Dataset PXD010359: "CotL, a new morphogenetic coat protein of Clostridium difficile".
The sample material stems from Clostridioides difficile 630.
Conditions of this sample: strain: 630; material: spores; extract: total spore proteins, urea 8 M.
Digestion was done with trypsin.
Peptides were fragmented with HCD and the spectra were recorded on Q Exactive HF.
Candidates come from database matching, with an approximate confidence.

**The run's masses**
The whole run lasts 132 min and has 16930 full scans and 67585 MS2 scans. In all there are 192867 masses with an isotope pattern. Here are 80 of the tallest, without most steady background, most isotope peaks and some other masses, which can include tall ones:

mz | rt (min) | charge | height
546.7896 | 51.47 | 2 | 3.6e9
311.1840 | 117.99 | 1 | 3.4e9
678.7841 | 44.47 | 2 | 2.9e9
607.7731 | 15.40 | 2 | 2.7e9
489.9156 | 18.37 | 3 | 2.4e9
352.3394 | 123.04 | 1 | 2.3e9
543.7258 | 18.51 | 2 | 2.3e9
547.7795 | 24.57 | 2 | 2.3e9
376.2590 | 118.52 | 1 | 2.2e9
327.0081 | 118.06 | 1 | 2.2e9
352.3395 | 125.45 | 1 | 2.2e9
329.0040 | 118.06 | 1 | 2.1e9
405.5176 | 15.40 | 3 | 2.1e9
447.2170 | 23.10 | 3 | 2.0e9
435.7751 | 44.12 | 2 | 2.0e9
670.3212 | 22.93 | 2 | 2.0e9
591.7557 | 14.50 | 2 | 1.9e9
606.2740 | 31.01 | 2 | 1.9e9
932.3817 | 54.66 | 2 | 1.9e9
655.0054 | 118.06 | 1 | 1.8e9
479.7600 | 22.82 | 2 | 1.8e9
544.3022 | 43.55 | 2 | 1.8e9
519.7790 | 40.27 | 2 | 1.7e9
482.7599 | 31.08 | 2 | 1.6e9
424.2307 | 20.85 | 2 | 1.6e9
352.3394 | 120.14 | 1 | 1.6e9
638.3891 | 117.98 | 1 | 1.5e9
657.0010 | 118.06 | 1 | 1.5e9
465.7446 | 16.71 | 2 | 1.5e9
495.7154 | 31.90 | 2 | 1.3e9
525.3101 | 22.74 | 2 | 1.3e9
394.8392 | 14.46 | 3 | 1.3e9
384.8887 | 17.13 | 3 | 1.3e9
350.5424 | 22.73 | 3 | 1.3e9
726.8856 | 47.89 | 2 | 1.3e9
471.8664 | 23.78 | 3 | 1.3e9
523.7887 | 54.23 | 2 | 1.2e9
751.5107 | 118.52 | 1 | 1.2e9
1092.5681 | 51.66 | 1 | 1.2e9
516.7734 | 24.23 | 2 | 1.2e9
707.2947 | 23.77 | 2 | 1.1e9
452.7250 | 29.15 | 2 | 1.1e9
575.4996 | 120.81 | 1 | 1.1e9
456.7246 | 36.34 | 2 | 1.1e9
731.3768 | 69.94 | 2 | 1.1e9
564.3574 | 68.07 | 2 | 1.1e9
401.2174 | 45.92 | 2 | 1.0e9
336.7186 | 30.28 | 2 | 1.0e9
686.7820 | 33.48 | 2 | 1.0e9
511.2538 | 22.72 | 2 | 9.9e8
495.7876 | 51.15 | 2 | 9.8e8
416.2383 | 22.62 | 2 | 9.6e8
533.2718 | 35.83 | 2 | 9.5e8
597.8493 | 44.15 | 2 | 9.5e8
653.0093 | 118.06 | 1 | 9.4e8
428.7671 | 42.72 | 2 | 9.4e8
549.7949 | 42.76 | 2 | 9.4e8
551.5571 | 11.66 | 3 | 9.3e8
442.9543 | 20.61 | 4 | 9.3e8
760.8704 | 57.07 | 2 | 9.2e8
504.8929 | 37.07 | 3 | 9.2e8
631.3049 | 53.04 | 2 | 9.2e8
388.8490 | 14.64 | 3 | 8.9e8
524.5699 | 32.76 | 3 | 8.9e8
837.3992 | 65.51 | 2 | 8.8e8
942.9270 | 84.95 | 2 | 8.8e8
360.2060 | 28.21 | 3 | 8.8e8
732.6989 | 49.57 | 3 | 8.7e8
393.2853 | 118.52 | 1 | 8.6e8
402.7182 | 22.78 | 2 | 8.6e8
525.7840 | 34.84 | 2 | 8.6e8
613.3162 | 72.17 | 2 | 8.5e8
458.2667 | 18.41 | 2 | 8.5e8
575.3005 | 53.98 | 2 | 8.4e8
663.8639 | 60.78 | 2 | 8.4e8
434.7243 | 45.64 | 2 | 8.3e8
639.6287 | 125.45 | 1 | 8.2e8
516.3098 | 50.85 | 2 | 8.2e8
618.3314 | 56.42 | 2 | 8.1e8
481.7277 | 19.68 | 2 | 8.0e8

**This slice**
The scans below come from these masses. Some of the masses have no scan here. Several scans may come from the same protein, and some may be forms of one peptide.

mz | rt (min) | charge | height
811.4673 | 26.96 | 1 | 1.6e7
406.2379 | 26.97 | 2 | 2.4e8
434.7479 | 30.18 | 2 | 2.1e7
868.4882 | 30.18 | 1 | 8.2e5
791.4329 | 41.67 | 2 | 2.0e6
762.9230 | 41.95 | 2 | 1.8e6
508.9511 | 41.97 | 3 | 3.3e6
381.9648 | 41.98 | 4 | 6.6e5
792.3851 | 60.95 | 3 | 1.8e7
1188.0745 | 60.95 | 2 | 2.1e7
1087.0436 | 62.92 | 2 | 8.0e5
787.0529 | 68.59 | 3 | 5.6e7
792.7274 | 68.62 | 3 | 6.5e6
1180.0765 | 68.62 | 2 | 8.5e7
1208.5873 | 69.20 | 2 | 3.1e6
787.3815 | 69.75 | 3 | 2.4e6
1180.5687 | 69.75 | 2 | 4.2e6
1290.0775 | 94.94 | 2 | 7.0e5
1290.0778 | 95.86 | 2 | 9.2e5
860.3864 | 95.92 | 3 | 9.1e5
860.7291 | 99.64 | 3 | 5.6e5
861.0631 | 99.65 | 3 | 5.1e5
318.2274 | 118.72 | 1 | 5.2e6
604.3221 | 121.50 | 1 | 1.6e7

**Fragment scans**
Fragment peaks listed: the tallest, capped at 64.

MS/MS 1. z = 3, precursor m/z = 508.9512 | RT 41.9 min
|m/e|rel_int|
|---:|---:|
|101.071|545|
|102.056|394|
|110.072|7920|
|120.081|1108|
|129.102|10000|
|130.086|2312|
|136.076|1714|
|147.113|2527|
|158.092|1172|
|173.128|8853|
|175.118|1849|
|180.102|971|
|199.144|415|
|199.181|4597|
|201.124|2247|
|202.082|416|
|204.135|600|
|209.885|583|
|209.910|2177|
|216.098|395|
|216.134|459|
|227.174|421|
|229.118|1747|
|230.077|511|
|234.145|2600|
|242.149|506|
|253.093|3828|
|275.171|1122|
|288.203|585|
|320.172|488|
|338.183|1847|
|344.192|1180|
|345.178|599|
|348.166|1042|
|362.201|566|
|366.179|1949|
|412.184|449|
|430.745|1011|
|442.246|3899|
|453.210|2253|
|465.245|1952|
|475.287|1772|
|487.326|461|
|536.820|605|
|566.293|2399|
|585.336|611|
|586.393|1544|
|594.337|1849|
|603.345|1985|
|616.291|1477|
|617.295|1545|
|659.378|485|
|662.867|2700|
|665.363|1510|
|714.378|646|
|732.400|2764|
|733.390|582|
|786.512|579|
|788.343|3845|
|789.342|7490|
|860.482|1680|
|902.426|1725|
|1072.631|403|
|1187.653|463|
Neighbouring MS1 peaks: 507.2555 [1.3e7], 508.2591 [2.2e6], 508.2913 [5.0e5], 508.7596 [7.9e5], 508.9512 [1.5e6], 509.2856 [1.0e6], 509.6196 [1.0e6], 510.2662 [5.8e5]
Interpreted peaks:
m/z 147.113: y(1)
m/z 234.145: y(2)
m/z 362.201: y(3)
m/z 475.287: y(4)
m/z 603.345: y(5)
m/z 732.400: y(6)
m/z 860.482: y(7)
m/z 430.745: y(7)++
m/z 1072.631: y(9)
m/z 536.820: y(9)++
m/z 1187.653: y(10)
m/z 594.337: y(10)++
m/z 662.867: y(11)++
m/z 442.246: y(11)+++
m/z 201.124: b(2)
m/z 338.183: b(3)
m/z 453.210: b(4)
m/z 566.293: b(5)
m/z 665.363: b(6)
m/z 129.102: y(1)-H2O
m/z 130.086: y(1)-NH3
m/z 216.134: y(2)-H2O
m/z 344.192: y(3)-H2O
m/z 345.178: y(3)-NH3
m/z 585.336: y(5)-H2O
m/z 714.378: y(6)-H2O
m/z 320.172: b(3)-H2O
m/z 173.128: a(2)
m/z 216.098: QS internal
m/z 229.118: DL internal
m/z 242.149: QL internal
m/z 253.093: HD internal
m/z 366.179: LHD internal
m/z 465.245: HDLV internal
m/z 101.071: imm Q
m/z 102.056: imm E
m/z 110.072: imm H
Potential peptides:
1. SLHDLVKEQLQSK | 99%

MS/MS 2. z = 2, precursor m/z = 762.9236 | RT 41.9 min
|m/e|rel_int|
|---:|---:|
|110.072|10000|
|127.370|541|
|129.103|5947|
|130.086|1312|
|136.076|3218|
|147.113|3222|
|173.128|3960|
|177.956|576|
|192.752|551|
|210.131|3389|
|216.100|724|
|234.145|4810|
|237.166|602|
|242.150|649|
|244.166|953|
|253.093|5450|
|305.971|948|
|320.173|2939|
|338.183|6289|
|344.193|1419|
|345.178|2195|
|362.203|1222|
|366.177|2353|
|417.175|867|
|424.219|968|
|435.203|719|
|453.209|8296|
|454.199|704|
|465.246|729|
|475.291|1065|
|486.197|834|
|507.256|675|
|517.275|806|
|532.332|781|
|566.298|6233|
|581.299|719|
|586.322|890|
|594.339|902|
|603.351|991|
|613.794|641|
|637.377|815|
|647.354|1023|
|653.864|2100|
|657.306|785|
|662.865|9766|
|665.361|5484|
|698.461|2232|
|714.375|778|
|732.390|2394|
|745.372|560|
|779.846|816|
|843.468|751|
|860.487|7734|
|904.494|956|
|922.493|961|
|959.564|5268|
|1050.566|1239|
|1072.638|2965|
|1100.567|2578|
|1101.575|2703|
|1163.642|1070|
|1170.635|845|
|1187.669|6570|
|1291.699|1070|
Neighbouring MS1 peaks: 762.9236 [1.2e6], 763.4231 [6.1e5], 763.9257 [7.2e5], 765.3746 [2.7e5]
Same neutral mass as scan 1, at another charge and at about the same time. The peaks in common include scan 1's y(4), y(5), y(6), y(7), y(9), y(10), y(10)++ and y(11)++.
Interpreted peaks:
m/z 147.113: y(1)
m/z 234.145: y(2)
m/z 362.203: y(3)
m/z 475.291: y(4)
m/z 603.351: y(5)
m/z 732.390: y(6)
m/z 860.487: y(7)
m/z 959.564: y(8)
m/z 1072.638: y(9)
m/z 1187.669: y(10)
m/z 594.339: y(10)++
m/z 662.865: y(11)++
m/z 338.183: b(3)
m/z 453.209: b(4)
m/z 566.298: b(5)
m/z 665.361: b(6)
m/z 922.493: b(8)
m/z 1050.566: b(9)
m/z 1163.642: b(10)
m/z 1291.699: b(11)
m/z 129.103: y(1)-H2O
m/z 130.086: y(1)-NH3
m/z 344.193: y(3)-H2O
m/z 345.178: y(3)-NH3
m/z 586.322: y(5)-NH3
m/z 714.375: y(6)-H2O
m/z 843.468: y(7)-NH3
m/z 1170.635: y(10)-NH3
m/z 653.864: y(11)-H2O++
m/z 320.173: b(3)-H2O
m/z 435.203: b(4)-H2O
m/z 647.354: b(6)-H2O
m/z 904.494: b(8)-H2O
m/z 517.275: b(9)-NH3++
m/z 173.128: a(2)
m/z 216.100: QS internal
m/z 242.150: QL internal
m/z 253.093: HD internal
m/z 366.177: LHD internal
m/z 465.246: HDLV internal
m/z 110.072: imm H
Potential peptides:
1. SLHDLVKEQLQSK | 99%

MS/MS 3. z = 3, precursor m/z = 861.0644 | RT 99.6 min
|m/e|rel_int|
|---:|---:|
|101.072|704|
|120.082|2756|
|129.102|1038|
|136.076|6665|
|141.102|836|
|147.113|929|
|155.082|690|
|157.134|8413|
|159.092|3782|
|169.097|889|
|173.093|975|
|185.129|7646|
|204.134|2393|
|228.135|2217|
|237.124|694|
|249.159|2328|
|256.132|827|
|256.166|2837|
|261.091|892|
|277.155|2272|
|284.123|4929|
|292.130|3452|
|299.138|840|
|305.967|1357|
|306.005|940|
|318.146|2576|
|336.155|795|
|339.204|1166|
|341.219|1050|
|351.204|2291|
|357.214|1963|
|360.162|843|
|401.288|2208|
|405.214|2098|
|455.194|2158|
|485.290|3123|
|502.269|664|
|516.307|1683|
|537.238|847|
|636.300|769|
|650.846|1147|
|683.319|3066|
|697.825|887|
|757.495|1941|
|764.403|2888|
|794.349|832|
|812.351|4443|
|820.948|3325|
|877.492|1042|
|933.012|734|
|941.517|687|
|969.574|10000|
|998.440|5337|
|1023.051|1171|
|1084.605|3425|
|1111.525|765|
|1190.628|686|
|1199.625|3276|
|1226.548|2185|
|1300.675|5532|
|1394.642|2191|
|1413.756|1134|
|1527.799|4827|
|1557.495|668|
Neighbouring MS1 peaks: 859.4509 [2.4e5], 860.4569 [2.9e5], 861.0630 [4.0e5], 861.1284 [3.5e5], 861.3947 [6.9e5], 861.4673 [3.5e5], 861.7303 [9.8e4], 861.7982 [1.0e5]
Interpreted peaks:
m/z 147.113: y(1)
m/z 204.134: y(2)
m/z 351.204: y(3)
m/z 683.319: y(6)
m/z 998.440: y(8)
m/z 1111.525: y(9)
m/z 1226.548: y(10)
m/z 1394.642: y(12)
m/z 697.825: y(12)++
m/z 277.155: b(2)
m/z 129.102: y(1)-H2O
m/z 794.349: y(7)-H2O
m/z 249.159: a(2)
m/z 284.123: PAD internal
m/z 101.072: imm Q
m/z 120.082: imm F
m/z 136.076: imm Y
m/z 159.092: imm W
Potential peptides:
1. YLM(ox)EVFEEQPADLWESNMFGK with an M+2 precursor | 90%

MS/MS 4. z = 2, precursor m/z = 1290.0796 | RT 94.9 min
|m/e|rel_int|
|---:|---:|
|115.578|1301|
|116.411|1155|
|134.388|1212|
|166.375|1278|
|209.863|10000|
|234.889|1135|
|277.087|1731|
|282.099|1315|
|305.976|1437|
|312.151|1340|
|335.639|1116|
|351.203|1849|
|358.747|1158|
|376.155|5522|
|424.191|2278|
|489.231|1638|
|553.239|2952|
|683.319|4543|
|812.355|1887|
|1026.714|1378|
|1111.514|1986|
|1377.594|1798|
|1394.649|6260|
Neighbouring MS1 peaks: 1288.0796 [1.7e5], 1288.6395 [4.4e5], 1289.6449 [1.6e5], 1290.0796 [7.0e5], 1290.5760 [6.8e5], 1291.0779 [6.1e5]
Interpreted peaks:
m/z 351.203: y(3)
m/z 683.319: y(6)
m/z 812.355: y(7)
m/z 1111.514: y(9)
m/z 1394.649: y(12)
m/z 424.191: b(3)
m/z 553.239: b(4)
m/z 1377.594: y(12)-NH3
m/z 277.087: M(ox)E internal
m/z 376.155: M(ox)EV internal
Potential peptides:
1. YLM(ox)EVFEEQPADLWESNMFGK | 90%

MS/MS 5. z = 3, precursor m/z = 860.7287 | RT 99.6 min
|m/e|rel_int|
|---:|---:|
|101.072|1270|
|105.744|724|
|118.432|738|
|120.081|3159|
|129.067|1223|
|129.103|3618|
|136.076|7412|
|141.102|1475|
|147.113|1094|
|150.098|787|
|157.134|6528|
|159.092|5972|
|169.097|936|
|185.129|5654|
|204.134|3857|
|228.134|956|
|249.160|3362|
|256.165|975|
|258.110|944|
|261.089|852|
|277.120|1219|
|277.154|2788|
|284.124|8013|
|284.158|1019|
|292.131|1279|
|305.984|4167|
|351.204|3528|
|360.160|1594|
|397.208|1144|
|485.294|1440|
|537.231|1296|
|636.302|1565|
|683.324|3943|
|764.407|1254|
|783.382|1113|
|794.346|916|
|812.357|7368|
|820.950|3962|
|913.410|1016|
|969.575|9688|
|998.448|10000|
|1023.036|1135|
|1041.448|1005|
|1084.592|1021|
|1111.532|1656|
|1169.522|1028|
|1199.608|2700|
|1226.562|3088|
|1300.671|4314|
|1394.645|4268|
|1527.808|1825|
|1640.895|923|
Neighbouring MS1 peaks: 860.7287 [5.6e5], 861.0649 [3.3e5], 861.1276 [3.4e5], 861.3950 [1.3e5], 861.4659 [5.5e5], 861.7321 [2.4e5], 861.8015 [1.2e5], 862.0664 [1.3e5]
Interpreted peaks:
m/z 147.113: y(1)
m/z 204.134: y(2)
m/z 351.204: y(3)
m/z 683.324: y(6)
m/z 812.357: y(7)
m/z 998.448: y(8)
m/z 1111.532: y(9)
m/z 1226.562: y(10)
m/z 1394.645: y(12)
m/z 277.154: b(2)
m/z 129.103: y(1)-H2O
m/z 794.346: y(7)-H2O
m/z 249.160: a(2)
m/z 141.102: PA-CO internal
m/z 169.097: PA internal
m/z 258.110: EQ internal
m/z 277.120: FE internal
m/z 284.124: PAD internal
m/z 397.208: PADL internal
m/z 101.072: imm Q
m/z 120.081: imm F
m/z 136.076: imm Y
m/z 159.092: imm W
Potential peptides:
1. YLM(ox)EVFEEQPADLWESNMFGK with an M+1 precursor | 90%

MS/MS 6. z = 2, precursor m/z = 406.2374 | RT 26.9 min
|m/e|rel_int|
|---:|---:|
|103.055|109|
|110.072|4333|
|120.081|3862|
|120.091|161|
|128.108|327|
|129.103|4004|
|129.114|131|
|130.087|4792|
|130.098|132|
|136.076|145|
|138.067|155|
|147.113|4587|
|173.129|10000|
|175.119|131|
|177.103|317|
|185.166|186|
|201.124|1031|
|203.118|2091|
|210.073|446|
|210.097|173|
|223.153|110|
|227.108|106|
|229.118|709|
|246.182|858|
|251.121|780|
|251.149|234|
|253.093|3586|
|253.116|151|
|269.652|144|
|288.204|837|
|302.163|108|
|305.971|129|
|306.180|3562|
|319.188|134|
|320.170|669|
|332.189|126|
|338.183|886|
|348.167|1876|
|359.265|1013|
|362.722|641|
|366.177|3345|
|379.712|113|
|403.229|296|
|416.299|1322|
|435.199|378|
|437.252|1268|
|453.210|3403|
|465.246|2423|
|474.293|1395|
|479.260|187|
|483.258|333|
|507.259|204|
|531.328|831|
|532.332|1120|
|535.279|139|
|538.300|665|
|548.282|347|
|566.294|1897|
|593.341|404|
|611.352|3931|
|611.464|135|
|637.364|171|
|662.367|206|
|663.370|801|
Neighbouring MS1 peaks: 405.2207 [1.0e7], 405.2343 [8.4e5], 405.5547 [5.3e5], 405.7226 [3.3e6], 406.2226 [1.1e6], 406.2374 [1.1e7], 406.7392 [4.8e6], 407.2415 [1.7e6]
Relative to scan 1, the neutral mass is about 713.37 Da lighter. Shared peaks include scan 1's b(2), b(3), b(4), b(5) and y(1). Shifted by that mass, divided by the ion's charge: that scan's y(9) to 359.265 (y(3) here), y(10) to 474.293 (y(4) here), y(11)++ to 306.180 (y(5)++ here).
Interpreted peaks:
m/z 147.113: y(1)
m/z 246.182: y(2)
m/z 359.265: y(3)
m/z 474.293: y(4)
m/z 611.352: y(5)
m/z 306.180: y(5)++
m/z 362.722: y(6)++
m/z 201.124: b(2)
m/z 338.183: b(3)
m/z 453.210: b(4)
m/z 227.108: b(4)++
m/z 566.294: b(5)
m/z 129.103: y(1)-H2O
m/z 130.087: y(1)-NH3
m/z 593.341: y(5)-H2O
m/z 320.170: b(3)-H2O
m/z 435.199: b(4)-H2O
m/z 548.282: b(5)-H2O
m/z 173.129: a(2)
m/z 538.300: a(5)
m/z 229.118: DL internal
m/z 251.149: LH internal
m/z 253.093: HD internal
m/z 366.177: LHD internal
m/z 465.246: HDLV internal
m/z 479.260: LHDL internal
m/z 110.072: imm H
Potential peptides:
1. SLHDLVK | 99%

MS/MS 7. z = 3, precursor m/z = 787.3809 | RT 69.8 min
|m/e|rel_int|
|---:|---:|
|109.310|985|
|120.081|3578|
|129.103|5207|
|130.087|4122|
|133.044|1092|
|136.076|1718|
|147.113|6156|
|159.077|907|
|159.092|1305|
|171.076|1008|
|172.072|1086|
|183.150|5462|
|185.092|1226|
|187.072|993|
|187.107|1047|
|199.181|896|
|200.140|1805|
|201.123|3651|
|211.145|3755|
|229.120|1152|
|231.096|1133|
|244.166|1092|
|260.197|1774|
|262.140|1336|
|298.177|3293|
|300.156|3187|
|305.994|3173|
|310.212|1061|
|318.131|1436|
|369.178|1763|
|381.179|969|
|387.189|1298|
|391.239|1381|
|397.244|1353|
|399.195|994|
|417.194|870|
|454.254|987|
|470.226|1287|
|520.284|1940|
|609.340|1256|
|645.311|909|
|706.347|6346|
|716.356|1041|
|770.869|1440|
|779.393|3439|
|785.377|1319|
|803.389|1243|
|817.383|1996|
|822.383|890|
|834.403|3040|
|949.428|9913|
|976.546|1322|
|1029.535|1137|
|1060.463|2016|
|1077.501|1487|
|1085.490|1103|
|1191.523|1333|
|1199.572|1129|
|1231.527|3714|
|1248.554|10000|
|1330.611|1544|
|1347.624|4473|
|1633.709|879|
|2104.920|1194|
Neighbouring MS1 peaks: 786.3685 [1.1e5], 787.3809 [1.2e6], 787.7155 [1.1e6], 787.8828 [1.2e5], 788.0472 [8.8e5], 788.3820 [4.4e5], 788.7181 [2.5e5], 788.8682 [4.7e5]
Interpreted peaks:
m/z 147.113: y(1)
m/z 260.197: y(2)
m/z 391.239: y(3)
m/z 520.284: y(4)
m/z 706.347: y(6)
m/z 834.403: y(7)
m/z 949.428: y(8)
m/z 1077.501: y(9)
m/z 1191.523: y(10)
m/z 1248.554: y(11)
m/z 1347.624: y(12)
m/z 779.393: y(14)++
m/z 187.072: b(2)
m/z 300.156: b(3)
m/z 387.189: b(4)
m/z 716.356: b(7)
m/z 803.389: b(8)
m/z 129.103: y(1)-H2O
m/z 130.087: y(1)-NH3
m/z 817.383: y(7)-NH3
m/z 1060.463: y(9)-NH3
m/z 1231.527: y(11)-NH3
m/z 1330.611: y(12)-NH3
m/z 770.869: y(14)-NH3++
m/z 369.178: b(4)-H2O
m/z 470.226: b(5)-H2O
m/z 785.377: b(8)-H2O
m/z 159.077: a(2)
m/z 172.072: GN internal
m/z 183.150: PI-CO internal
m/z 185.092: SP internal
m/z 187.107: VS internal
m/z 201.123: IS internal
m/z 211.145: PI internal
m/z 229.120: DI internal
m/z 231.096: TE internal
m/z 298.177: SPI internal
m/z 310.212: PIV internal
m/z 318.131: STE internal
m/z 397.244: VSPI internal
m/z 609.340: PIVGNQ internal
Potential peptides:
1. ADISTEVSPIVGNQN(deam)QGEEMIK | 99%

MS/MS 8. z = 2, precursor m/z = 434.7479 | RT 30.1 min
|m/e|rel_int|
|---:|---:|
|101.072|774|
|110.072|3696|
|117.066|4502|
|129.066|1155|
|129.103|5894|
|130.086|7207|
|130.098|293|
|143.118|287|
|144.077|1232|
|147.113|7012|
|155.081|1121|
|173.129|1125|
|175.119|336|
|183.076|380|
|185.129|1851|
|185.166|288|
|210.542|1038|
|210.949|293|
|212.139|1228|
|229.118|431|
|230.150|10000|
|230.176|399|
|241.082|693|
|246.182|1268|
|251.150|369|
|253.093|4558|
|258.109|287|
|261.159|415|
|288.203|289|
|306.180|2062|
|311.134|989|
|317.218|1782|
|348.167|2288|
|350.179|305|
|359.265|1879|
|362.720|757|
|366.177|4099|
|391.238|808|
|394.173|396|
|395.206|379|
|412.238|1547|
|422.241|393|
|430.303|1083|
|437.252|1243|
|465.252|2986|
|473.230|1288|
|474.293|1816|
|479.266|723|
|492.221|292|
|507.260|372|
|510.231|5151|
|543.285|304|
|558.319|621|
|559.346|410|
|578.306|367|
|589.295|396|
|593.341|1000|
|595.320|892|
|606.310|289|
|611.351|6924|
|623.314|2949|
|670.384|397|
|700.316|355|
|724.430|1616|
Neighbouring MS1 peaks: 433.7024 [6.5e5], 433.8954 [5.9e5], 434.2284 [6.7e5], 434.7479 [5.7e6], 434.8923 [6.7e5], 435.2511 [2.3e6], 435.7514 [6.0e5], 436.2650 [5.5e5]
Against scan 6, the neutral mass is about 57.02 Da heavier. Recurring here: that scan's y(1), y(2), y(3), y(4), y(5), y(5)++ and y(6)++. Shifted by that mass: scan 6's b(3) to 395.206, b(4) to 510.231, b(5) to 623.314.
Interpreted peaks:
m/z 147.113: y(1)
m/z 246.182: y(2)
m/z 359.265: y(3)
m/z 474.293: y(4)
m/z 611.351: y(5)
m/z 306.180: y(5)++
m/z 724.430: y(6)
m/z 362.720: y(6)++
m/z 395.206: b(3)
m/z 510.231: b(4)
m/z 623.314: b(5)
m/z 129.103: y(1)-H2O
m/z 130.086: y(1)-NH3
m/z 593.341: y(5)-H2O
m/z 492.221: b(4)-H2O
m/z 117.066: a(1)
m/z 230.150: a(2)
m/z 595.320: a(5)
m/z 229.118: DL internal
m/z 251.150: LH internal
m/z 253.093: HD internal
m/z 366.177: LHD internal
m/z 110.072: imm H
Potential peptides:
1. (cam)-SLHDLVK | 85%
2. anything else | 15%

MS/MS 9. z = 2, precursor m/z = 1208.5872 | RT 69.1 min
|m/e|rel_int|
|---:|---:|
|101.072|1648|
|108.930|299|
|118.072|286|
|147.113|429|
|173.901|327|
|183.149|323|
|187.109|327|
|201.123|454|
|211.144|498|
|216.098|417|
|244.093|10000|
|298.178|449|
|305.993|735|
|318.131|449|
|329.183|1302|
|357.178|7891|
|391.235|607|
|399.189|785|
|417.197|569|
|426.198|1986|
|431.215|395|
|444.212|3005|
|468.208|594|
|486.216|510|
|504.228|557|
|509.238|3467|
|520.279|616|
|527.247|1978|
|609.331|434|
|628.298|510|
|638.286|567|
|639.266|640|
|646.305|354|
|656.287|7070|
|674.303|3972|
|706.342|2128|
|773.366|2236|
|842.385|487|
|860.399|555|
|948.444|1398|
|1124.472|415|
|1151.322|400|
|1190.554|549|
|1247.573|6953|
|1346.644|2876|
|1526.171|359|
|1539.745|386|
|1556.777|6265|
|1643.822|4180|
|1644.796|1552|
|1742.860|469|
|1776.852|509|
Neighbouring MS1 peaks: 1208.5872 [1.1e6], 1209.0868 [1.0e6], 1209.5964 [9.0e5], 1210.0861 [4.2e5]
Compared with scan 7, the neutral mass is about 56.04 Da heavier. Recurring here: that scan's y(1), y(3), y(4) and y(6). Shifted by that mass: scan 7's y(10) to 1247.573 (y(11) here).
Interpreted peaks:
m/z 147.113: y(1)
m/z 391.235: y(3)
m/z 520.279: y(4)
m/z 706.342: y(6)
m/z 948.444: y(8)
m/z 1190.554: y(10)
m/z 1247.573: y(11)
m/z 1346.644: y(12)
m/z 1556.777: y(14)
m/z 1643.822: y(15)
m/z 1742.860: y(16)
m/z 244.093: b(2)
m/z 357.178: b(3)
m/z 444.212: b(4)
m/z 674.303: b(6)
m/z 773.366: b(7)
m/z 860.399: b(8)
m/z 1539.745: y(14)-NH3
m/z 426.198: b(4)-H2O
m/z 527.247: b(5)-H2O
m/z 656.287: b(6)-H2O
m/z 842.385: b(8)-H2O
m/z 101.072: a(1)
m/z 216.098: a(2)
m/z 329.183: a(3)
m/z 646.305: a(6)
m/z 183.149: PI-CO internal
m/z 187.109: VS internal
m/z 201.123: IS internal
m/z 211.144: PI internal
m/z 298.178: SPI internal
m/z 318.131: STE internal
m/z 417.197: DIST internal
m/z 431.215: ISTE internal
Potential peptides:
1. (cam)-ADISTEVSPIVGNQNQGEEMIK | 75%
2. anything else | 25%

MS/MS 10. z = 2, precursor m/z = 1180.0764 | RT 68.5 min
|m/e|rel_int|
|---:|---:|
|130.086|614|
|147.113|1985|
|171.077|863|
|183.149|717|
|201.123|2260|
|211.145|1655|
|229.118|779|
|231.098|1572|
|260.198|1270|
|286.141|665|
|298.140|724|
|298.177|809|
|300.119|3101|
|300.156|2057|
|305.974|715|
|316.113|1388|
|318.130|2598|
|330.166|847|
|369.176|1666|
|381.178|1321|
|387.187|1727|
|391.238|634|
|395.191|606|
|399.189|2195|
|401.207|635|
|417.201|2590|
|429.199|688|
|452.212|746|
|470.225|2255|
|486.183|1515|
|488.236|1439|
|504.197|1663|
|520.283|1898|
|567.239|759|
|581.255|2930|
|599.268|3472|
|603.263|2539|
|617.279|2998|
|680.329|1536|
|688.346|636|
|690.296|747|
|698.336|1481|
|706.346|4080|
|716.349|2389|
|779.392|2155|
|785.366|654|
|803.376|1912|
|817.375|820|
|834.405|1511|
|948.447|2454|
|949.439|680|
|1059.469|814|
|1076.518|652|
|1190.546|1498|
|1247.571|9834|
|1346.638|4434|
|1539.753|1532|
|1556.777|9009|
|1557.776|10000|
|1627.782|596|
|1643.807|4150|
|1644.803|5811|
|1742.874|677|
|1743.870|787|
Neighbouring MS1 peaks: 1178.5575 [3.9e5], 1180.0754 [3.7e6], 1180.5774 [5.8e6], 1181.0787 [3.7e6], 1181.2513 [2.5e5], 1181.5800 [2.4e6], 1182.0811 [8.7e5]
Against scan 7, the neutral mass is about 0.98 Da lighter. Shared peaks include that scan's b(7), b(8), y(1), y(2), y(3), y(4), y(6) and y(7). Shifted by that mass: scan 7's y(8) to 948.447, y(10) to 1190.546, y(11) to 1247.571, y(12) to 1346.638.
Interpreted peaks:
m/z 147.113: y(1)
m/z 260.198: y(2)
m/z 391.238: y(3)
m/z 520.283: y(4)
m/z 706.346: y(6)
m/z 834.405: y(7)
m/z 948.447: y(8)
m/z 1190.546: y(10)
m/z 1247.571: y(11)
m/z 1346.638: y(12)
m/z 1556.777: y(14)
m/z 1643.807: y(15)
m/z 1742.874: y(16)
m/z 300.156: b(3)
m/z 387.187: b(4)
m/z 488.236: b(5)
m/z 617.279: b(6)
m/z 716.349: b(7)
m/z 803.376: b(8)
m/z 130.086: y(1)-NH3
m/z 817.375: y(7)-NH3
m/z 1539.753: y(14)-NH3
m/z 369.176: b(4)-H2O
m/z 470.225: b(5)-H2O
m/z 599.268: b(6)-H2O
m/z 698.336: b(7)-H2O
m/z 785.366: b(8)-H2O
m/z 183.149: PI-CO internal
m/z 201.123: IS internal
m/z 211.145: PI internal
m/z 229.118: DI internal
m/z 231.098: TE internal
m/z 298.177: SPI internal
m/z 300.119: STE-H2O internal
m/z 316.113: GEE internal
m/z 318.130: STE internal
m/z 330.166: TEV internal
m/z 417.201: DIST internal
m/z 1557.776: y(14) M+1
m/z 1644.803: y(15) M+1
m/z 1743.870: y(16) M+1
Potential peptides:
1. ADISTEVSPIVGNQNQGEEMIK | 99%

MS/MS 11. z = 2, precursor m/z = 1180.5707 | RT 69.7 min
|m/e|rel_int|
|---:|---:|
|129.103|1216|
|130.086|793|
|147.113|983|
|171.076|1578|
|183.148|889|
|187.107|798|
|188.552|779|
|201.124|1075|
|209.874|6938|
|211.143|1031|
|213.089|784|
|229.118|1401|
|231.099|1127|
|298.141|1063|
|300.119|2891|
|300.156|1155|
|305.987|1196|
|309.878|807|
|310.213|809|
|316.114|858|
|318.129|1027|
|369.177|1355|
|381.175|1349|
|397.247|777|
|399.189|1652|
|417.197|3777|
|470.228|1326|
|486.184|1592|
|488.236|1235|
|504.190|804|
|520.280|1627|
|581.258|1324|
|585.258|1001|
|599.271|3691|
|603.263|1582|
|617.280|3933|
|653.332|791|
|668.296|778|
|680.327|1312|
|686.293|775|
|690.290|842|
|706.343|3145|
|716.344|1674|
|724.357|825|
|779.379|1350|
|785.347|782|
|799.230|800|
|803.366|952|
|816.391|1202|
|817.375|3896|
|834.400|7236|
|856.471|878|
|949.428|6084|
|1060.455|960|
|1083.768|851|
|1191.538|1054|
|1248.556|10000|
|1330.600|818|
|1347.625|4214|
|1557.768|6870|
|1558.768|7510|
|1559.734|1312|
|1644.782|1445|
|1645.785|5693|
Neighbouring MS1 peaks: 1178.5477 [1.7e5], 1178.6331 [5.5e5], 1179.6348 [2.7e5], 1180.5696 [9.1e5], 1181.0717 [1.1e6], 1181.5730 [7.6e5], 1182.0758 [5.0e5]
Same neutral mass as scan 7, in a different charge state and at about the same time. The peaks in common include that scan's y(4), y(6), y(7), y(8), y(10), y(11), y(12) and y(14)++.
Interpreted peaks:
m/z 147.113: y(1)
m/z 520.280: y(4)
m/z 706.343: y(6)
m/z 834.400: y(7)
m/z 949.428: y(8)
m/z 1191.538: y(10)
m/z 1248.556: y(11)
m/z 1347.625: y(12)
m/z 1557.768: y(14)
m/z 779.379: y(14)++
m/z 1644.782: y(15)
m/z 300.156: b(3)
m/z 488.236: b(5)
m/z 617.280: b(6)
m/z 716.344: b(7)
m/z 803.366: b(8)
m/z 129.103: y(1)-H2O
m/z 130.086: y(1)-NH3
m/z 816.391: y(7)-H2O
m/z 817.375: y(7)-NH3
m/z 1060.455: y(9)-NH3
m/z 1330.600: y(12)-NH3
m/z 369.177: b(4)-H2O
m/z 470.228: b(5)-H2O
m/z 599.271: b(6)-H2O
m/z 183.148: PI-CO internal
m/z 187.107: VS internal
m/z 201.124: IS internal
m/z 211.143: PI internal
m/z 213.089: TE-H2O internal
m/z 229.118: DI internal
m/z 231.099: TE internal
m/z 300.119: STE-H2O internal
m/z 310.213: PIV internal
m/z 316.114: GEE internal
m/z 318.129: STE internal
m/z 397.247: VSPI internal
m/z 417.197: DIST internal
m/z 1558.768: y(14) M+1
Potential peptides:
1. ADISTEVSPIVGNQN(deam)QGEEMIK | 99%

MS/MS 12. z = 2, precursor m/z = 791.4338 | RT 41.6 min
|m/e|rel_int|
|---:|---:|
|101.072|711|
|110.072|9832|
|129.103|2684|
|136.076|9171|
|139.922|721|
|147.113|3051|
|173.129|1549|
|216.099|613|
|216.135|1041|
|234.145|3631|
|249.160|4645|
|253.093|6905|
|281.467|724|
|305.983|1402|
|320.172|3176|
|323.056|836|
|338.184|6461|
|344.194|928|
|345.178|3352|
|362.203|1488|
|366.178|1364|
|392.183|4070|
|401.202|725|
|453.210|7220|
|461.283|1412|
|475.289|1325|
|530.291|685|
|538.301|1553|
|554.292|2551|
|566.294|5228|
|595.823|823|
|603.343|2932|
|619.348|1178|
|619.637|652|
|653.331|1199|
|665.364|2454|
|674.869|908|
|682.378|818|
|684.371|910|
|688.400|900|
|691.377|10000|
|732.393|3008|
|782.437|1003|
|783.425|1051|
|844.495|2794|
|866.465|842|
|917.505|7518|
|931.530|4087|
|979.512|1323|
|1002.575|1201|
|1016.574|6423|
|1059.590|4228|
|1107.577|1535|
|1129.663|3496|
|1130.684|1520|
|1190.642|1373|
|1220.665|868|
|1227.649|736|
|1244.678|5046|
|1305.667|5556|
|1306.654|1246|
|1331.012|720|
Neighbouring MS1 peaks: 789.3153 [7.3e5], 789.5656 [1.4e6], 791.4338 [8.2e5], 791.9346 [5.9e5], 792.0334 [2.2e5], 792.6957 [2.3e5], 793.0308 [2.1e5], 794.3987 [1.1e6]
Against scan 2, this peptide measures about 57.02 Da heavier. The peaks in common include scan 2's b(5), b(6), y(1), y(2), y(3), y(4), y(5) and y(6). Moved by the same mass: that scan's b(8) to 979.512, b(9) to 1107.577, b(10) to 1220.665, y(7) to 917.505, y(8) to 1016.574.
Interpreted peaks:
m/z 147.113: y(1)
m/z 234.145: y(2)
m/z 362.203: y(3)
m/z 475.289: y(4)
m/z 603.343: y(5)
m/z 732.393: y(6)
m/z 917.505: y(7)
m/z 1016.574: y(8)
m/z 1129.663: y(9)
m/z 1244.678: y(10)
m/z 691.377: y(11)++
m/z 338.184: b(3)
m/z 453.210: b(4)
m/z 566.294: b(5)
m/z 665.364: b(6)
m/z 979.512: b(8)
m/z 1107.577: b(9)
m/z 554.292: b(9)++
m/z 1220.665: b(10)
m/z 674.869: b(11)++
m/z 129.103: y(1)-H2O
m/z 216.135: y(2)-H2O
m/z 344.194: y(3)-H2O
m/z 345.178: y(3)-NH3
m/z 1227.649: y(10)-NH3
m/z 682.378: y(11)-H2O++
m/z 320.172: b(3)-H2O
m/z 173.129: a(2)
m/z 538.301: a(5)
m/z 782.437: precursor-H2O++
m/z 216.099: QS internal
m/z 253.093: HD internal
m/z 366.178: LHD internal
m/z 101.072: imm Q
m/z 110.072: imm H
Potential peptides:
1. SLHDLVK(cam)EQLQSK | 75%
2. anything else | 25%

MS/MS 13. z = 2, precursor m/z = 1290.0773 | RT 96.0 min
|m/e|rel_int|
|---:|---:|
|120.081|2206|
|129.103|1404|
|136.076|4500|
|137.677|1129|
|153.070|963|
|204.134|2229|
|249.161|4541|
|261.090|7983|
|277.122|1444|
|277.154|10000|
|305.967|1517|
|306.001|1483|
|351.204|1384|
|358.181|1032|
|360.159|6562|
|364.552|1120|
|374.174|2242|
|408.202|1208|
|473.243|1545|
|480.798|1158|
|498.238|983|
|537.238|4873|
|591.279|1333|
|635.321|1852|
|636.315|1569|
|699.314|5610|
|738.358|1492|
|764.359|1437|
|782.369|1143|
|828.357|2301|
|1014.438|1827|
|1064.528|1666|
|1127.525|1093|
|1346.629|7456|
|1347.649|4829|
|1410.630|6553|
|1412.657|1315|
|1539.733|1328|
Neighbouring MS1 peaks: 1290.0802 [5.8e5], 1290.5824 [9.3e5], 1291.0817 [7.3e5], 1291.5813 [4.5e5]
Interpreted peaks:
m/z 204.134: y(2)
m/z 351.204: y(3)
m/z 498.238: y(4)
m/z 699.314: y(6)
m/z 828.357: y(7)
m/z 1014.438: y(8)
m/z 1127.525: y(9)
m/z 1410.630: y(12)
m/z 277.154: b(2)
m/z 408.202: b(3)
m/z 537.238: b(4)
m/z 636.315: b(5)
m/z 129.103: y(1)-H2O
m/z 764.359: y(7)-CH4SO
m/z 249.161: a(2)
m/z 261.090: ME internal
m/z 360.159: MEV internal
m/z 374.174: LME internal
m/z 473.243: LMEV internal
m/z 120.081: imm F
m/z 136.076: imm Y
Potential peptides:
1. YLMEVFEEQPADLWESNM(ox)FGK | 99%

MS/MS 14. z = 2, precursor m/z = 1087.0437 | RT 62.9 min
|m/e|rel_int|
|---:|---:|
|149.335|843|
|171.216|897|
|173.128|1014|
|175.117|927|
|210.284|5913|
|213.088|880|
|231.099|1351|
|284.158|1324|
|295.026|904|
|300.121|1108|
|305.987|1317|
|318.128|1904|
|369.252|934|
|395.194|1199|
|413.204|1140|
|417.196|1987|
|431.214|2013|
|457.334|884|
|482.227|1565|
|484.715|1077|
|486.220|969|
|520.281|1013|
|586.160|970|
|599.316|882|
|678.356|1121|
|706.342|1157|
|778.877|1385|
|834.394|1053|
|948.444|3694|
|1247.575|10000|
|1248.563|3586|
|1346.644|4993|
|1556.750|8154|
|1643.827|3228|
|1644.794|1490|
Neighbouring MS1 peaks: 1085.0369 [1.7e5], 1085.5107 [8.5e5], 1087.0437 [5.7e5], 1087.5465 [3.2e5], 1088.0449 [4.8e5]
Relative to scan 10, this peptide measures about 186.07 Da lighter. The peaks in common include that scan's y(4), y(6), y(7), y(8), y(11), y(12), y(14) and y(15). Shifted by that mass: scan 10's b(6) to 431.214 (b(4) here).
Interpreted peaks:
m/z 520.281: y(4)
m/z 706.342: y(6)
m/z 834.394: y(7)
m/z 948.444: y(8)
m/z 1247.575: y(11)
m/z 1346.644: y(12)
m/z 1556.750: y(14)
m/z 778.877: y(14)++
m/z 1643.827: y(15)
m/z 431.214: b(4)
m/z 284.158: b(3)-H2O
m/z 413.204: b(4)-H2O
m/z 173.128: a(2)
m/z 213.088: TE-H2O internal
m/z 231.099: TE internal
m/z 300.121: STE-H2O internal
m/z 318.128: STE internal
m/z 417.196: STEV internal
Potential peptides:
1. ISTEVSPIVGNQNQGEEMIK | 90%

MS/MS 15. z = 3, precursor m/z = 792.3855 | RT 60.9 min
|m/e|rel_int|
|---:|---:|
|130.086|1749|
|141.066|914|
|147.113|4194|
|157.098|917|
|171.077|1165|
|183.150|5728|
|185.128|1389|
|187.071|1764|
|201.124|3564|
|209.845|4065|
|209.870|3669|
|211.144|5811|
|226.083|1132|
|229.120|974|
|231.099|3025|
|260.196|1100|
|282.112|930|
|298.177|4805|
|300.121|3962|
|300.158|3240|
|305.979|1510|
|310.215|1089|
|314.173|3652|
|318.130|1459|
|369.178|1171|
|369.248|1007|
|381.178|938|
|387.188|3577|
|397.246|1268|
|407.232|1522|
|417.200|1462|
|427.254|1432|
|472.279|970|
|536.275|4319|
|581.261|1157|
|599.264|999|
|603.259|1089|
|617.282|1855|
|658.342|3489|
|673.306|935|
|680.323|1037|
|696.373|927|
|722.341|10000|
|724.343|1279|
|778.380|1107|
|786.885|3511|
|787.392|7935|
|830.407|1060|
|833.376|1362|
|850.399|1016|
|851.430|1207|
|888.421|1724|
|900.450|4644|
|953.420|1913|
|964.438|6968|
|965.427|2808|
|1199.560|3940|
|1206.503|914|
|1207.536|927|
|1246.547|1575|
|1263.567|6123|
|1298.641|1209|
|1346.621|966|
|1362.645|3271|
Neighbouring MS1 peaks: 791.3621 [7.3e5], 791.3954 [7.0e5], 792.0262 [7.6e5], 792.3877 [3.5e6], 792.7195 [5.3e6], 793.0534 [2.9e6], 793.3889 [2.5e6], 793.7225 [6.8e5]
Relative to scan 10, this peptide measures about 16.00 Da heavier. The peaks in common include that scan's b(3), b(4), b(6), y(1) and y(2). Shifted by that mass: that scan's y(3) to 407.232, y(4) to 536.275, y(6) to 722.341, y(7) to 850.399, y(8) to 964.438.
Interpreted peaks:
m/z 147.113: y(1)
m/z 260.196: y(2)
m/z 407.232: y(3)
m/z 536.275: y(4)
m/z 722.341: y(6)
m/z 850.399: y(7)
m/z 964.438: y(8)
m/z 1263.567: y(11)
m/z 1362.645: y(12)
m/z 786.885: y(14)++
m/z 830.407: y(15)++
m/z 187.071: b(2)
m/z 300.158: b(3)
m/z 387.188: b(4)
m/z 617.282: b(6)
m/z 130.086: y(1)-NH3
m/z 472.279: y(4)-CH4SO
m/z 658.342: y(6)-CH4SO
m/z 833.376: y(7)-NH3
m/z 1199.560: y(11)-CH4SO
m/z 1246.547: y(11)-NH3
m/z 1298.641: y(12)-CH4SO
m/z 673.306: y(12)-NH3++
m/z 778.380: y(14)-NH3++
m/z 369.178: b(4)-H2O
m/z 599.264: b(6)-H2O
m/z 298.177: SPI internal
m/z 300.121: STE-H2O internal
m/z 310.215: PIV internal
m/z 318.130: STE internal
m/z 397.246: VSPI internal
m/z 417.200: DIST internal
Potential peptides:
1. ADISTEVSPIVGNQNQGEEM(ox)IK | 99%

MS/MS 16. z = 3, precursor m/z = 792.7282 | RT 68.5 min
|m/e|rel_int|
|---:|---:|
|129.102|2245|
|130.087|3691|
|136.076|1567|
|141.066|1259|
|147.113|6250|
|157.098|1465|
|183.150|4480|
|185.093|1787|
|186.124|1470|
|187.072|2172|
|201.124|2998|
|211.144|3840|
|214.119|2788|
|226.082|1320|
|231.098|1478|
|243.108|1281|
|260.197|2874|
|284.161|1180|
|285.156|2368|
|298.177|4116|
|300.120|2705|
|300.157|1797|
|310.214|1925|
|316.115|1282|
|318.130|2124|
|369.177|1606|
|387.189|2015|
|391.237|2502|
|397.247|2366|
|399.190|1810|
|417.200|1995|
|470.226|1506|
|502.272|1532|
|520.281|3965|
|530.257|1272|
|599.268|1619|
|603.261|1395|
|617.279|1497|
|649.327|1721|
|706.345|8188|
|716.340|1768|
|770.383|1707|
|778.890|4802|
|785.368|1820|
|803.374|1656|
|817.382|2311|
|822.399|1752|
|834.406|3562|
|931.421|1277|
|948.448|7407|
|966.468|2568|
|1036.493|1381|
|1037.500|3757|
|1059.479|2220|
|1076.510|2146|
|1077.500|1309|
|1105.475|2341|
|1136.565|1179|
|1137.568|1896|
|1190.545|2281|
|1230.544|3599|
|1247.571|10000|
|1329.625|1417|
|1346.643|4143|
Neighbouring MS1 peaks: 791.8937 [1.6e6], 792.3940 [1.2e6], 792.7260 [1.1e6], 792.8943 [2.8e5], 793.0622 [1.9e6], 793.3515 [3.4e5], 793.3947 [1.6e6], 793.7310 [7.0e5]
Interpreted peaks:
m/z 147.113: y(1)
m/z 260.197: y(2)
m/z 391.237: y(3)
m/z 520.281: y(4)
m/z 649.327: y(5)
m/z 706.345: y(6)
m/z 834.406: y(7)
m/z 948.448: y(8)
m/z 1076.510: y(9)
m/z 1190.545: y(10)
m/z 1247.571: y(11)
m/z 1346.643: y(12)
m/z 187.072: b(2)
m/z 300.157: b(3)
m/z 387.189: b(4)
m/z 617.279: b(6)
m/z 716.340: b(7)
m/z 803.374: b(8)
m/z 129.102: y(1)-H2O
m/z 130.087: y(1)-NH3
m/z 502.272: y(4)-H2O
m/z 817.382: y(7)-NH3
m/z 931.421: y(8)-NH3
m/z 1059.479: y(9)-NH3
m/z 1230.544: y(11)-NH3
m/z 1329.625: y(12)-NH3
m/z 369.177: b(4)-H2O
m/z 470.226: b(5)-H2O
m/z 599.268: b(6)-H2O
m/z 785.368: b(8)-H2O
m/z 157.098: VG internal
m/z 201.124: IS internal
m/z 231.098: TE internal
m/z 243.108: NQ internal
m/z 300.120: STE-H2O internal
m/z 316.115: GEE internal
m/z 318.130: STE internal
m/z 417.200: DIST internal
Potential peptides:
1. ADISTEVSP(ox)IVGNQNQGEEMIK with an M+1 precursor | 85%
2. anything else | 15%

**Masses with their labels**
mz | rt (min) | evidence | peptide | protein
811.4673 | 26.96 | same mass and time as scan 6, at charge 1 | SLHDLVK | spoIVA
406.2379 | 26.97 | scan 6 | SLHDLVK | spoIVA
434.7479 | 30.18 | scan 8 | (cam)-SLHDLVK | spoIVA
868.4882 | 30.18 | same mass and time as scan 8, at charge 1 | (cam)-SLHDLVK | spoIVA
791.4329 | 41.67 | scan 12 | SLHDLVK(cam)EQLQSK (uncertain) | spoIVA, if the peptide is right
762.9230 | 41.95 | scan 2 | SLHDLVKEQLQSK | spoIVA
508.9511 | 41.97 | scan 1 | SLHDLVKEQLQSK | spoIVA
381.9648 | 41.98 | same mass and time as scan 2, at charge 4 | SLHDLVKEQLQSK | spoIVA
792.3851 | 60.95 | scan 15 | ADISTEVSPIVGNQNQGEEM(ox)IK | spoIVA
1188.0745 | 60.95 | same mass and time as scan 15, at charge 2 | ADISTEVSPIVGNQNQGEEM(ox)IK | spoIVA
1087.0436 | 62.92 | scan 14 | ISTEVSPIVGNQNQGEEMIK | spoIVA
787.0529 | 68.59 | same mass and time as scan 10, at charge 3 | ADISTEVSPIVGNQNQGEEMIK | spoIVA
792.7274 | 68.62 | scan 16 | ADISTEVSP(ox)IVGNQNQGEEMIK with an M+1 precursor | spoIVA
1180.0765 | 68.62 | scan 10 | ADISTEVSPIVGNQNQGEEMIK | spoIVA
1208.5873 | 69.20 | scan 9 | (cam)-ADISTEVSPIVGNQNQGEEMIK (uncertain) | spoIVA, if the peptide is right
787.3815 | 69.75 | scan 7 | ADISTEVSPIVGNQN(deam)QGEEMIK | spoIVA
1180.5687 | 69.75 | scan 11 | ADISTEVSPIVGNQN(deam)QGEEMIK | spoIVA
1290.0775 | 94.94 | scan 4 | YLM(ox)EVFEEQPADLWESNMFGK | spoIVA
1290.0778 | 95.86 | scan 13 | YLMEVFEEQPADLWESNM(ox)FGK | spoIVA
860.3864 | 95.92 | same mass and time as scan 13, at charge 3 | YLMEVFEEQPADLWESNM(ox)FGK | spoIVA
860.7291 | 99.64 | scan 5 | YLM(ox)EVFEEQPADLWESNMFGK with an M+1 precursor | spoIVA
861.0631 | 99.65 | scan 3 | YLM(ox)EVFEEQPADLWESNMFGK with an M+2 precursor | spoIVA
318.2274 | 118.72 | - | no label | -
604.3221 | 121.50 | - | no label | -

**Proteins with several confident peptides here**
- Scans 1, 2, 3, 4, 5, 6, 7, 8, 10, 11, 13, 14, 15 and 16: 5 peptides of Stage IV sporulation protein A (spoIVA, Q182W3). These scans cover residues 404-459 of its 491 residues. Scans 9 and 12 may belong here too.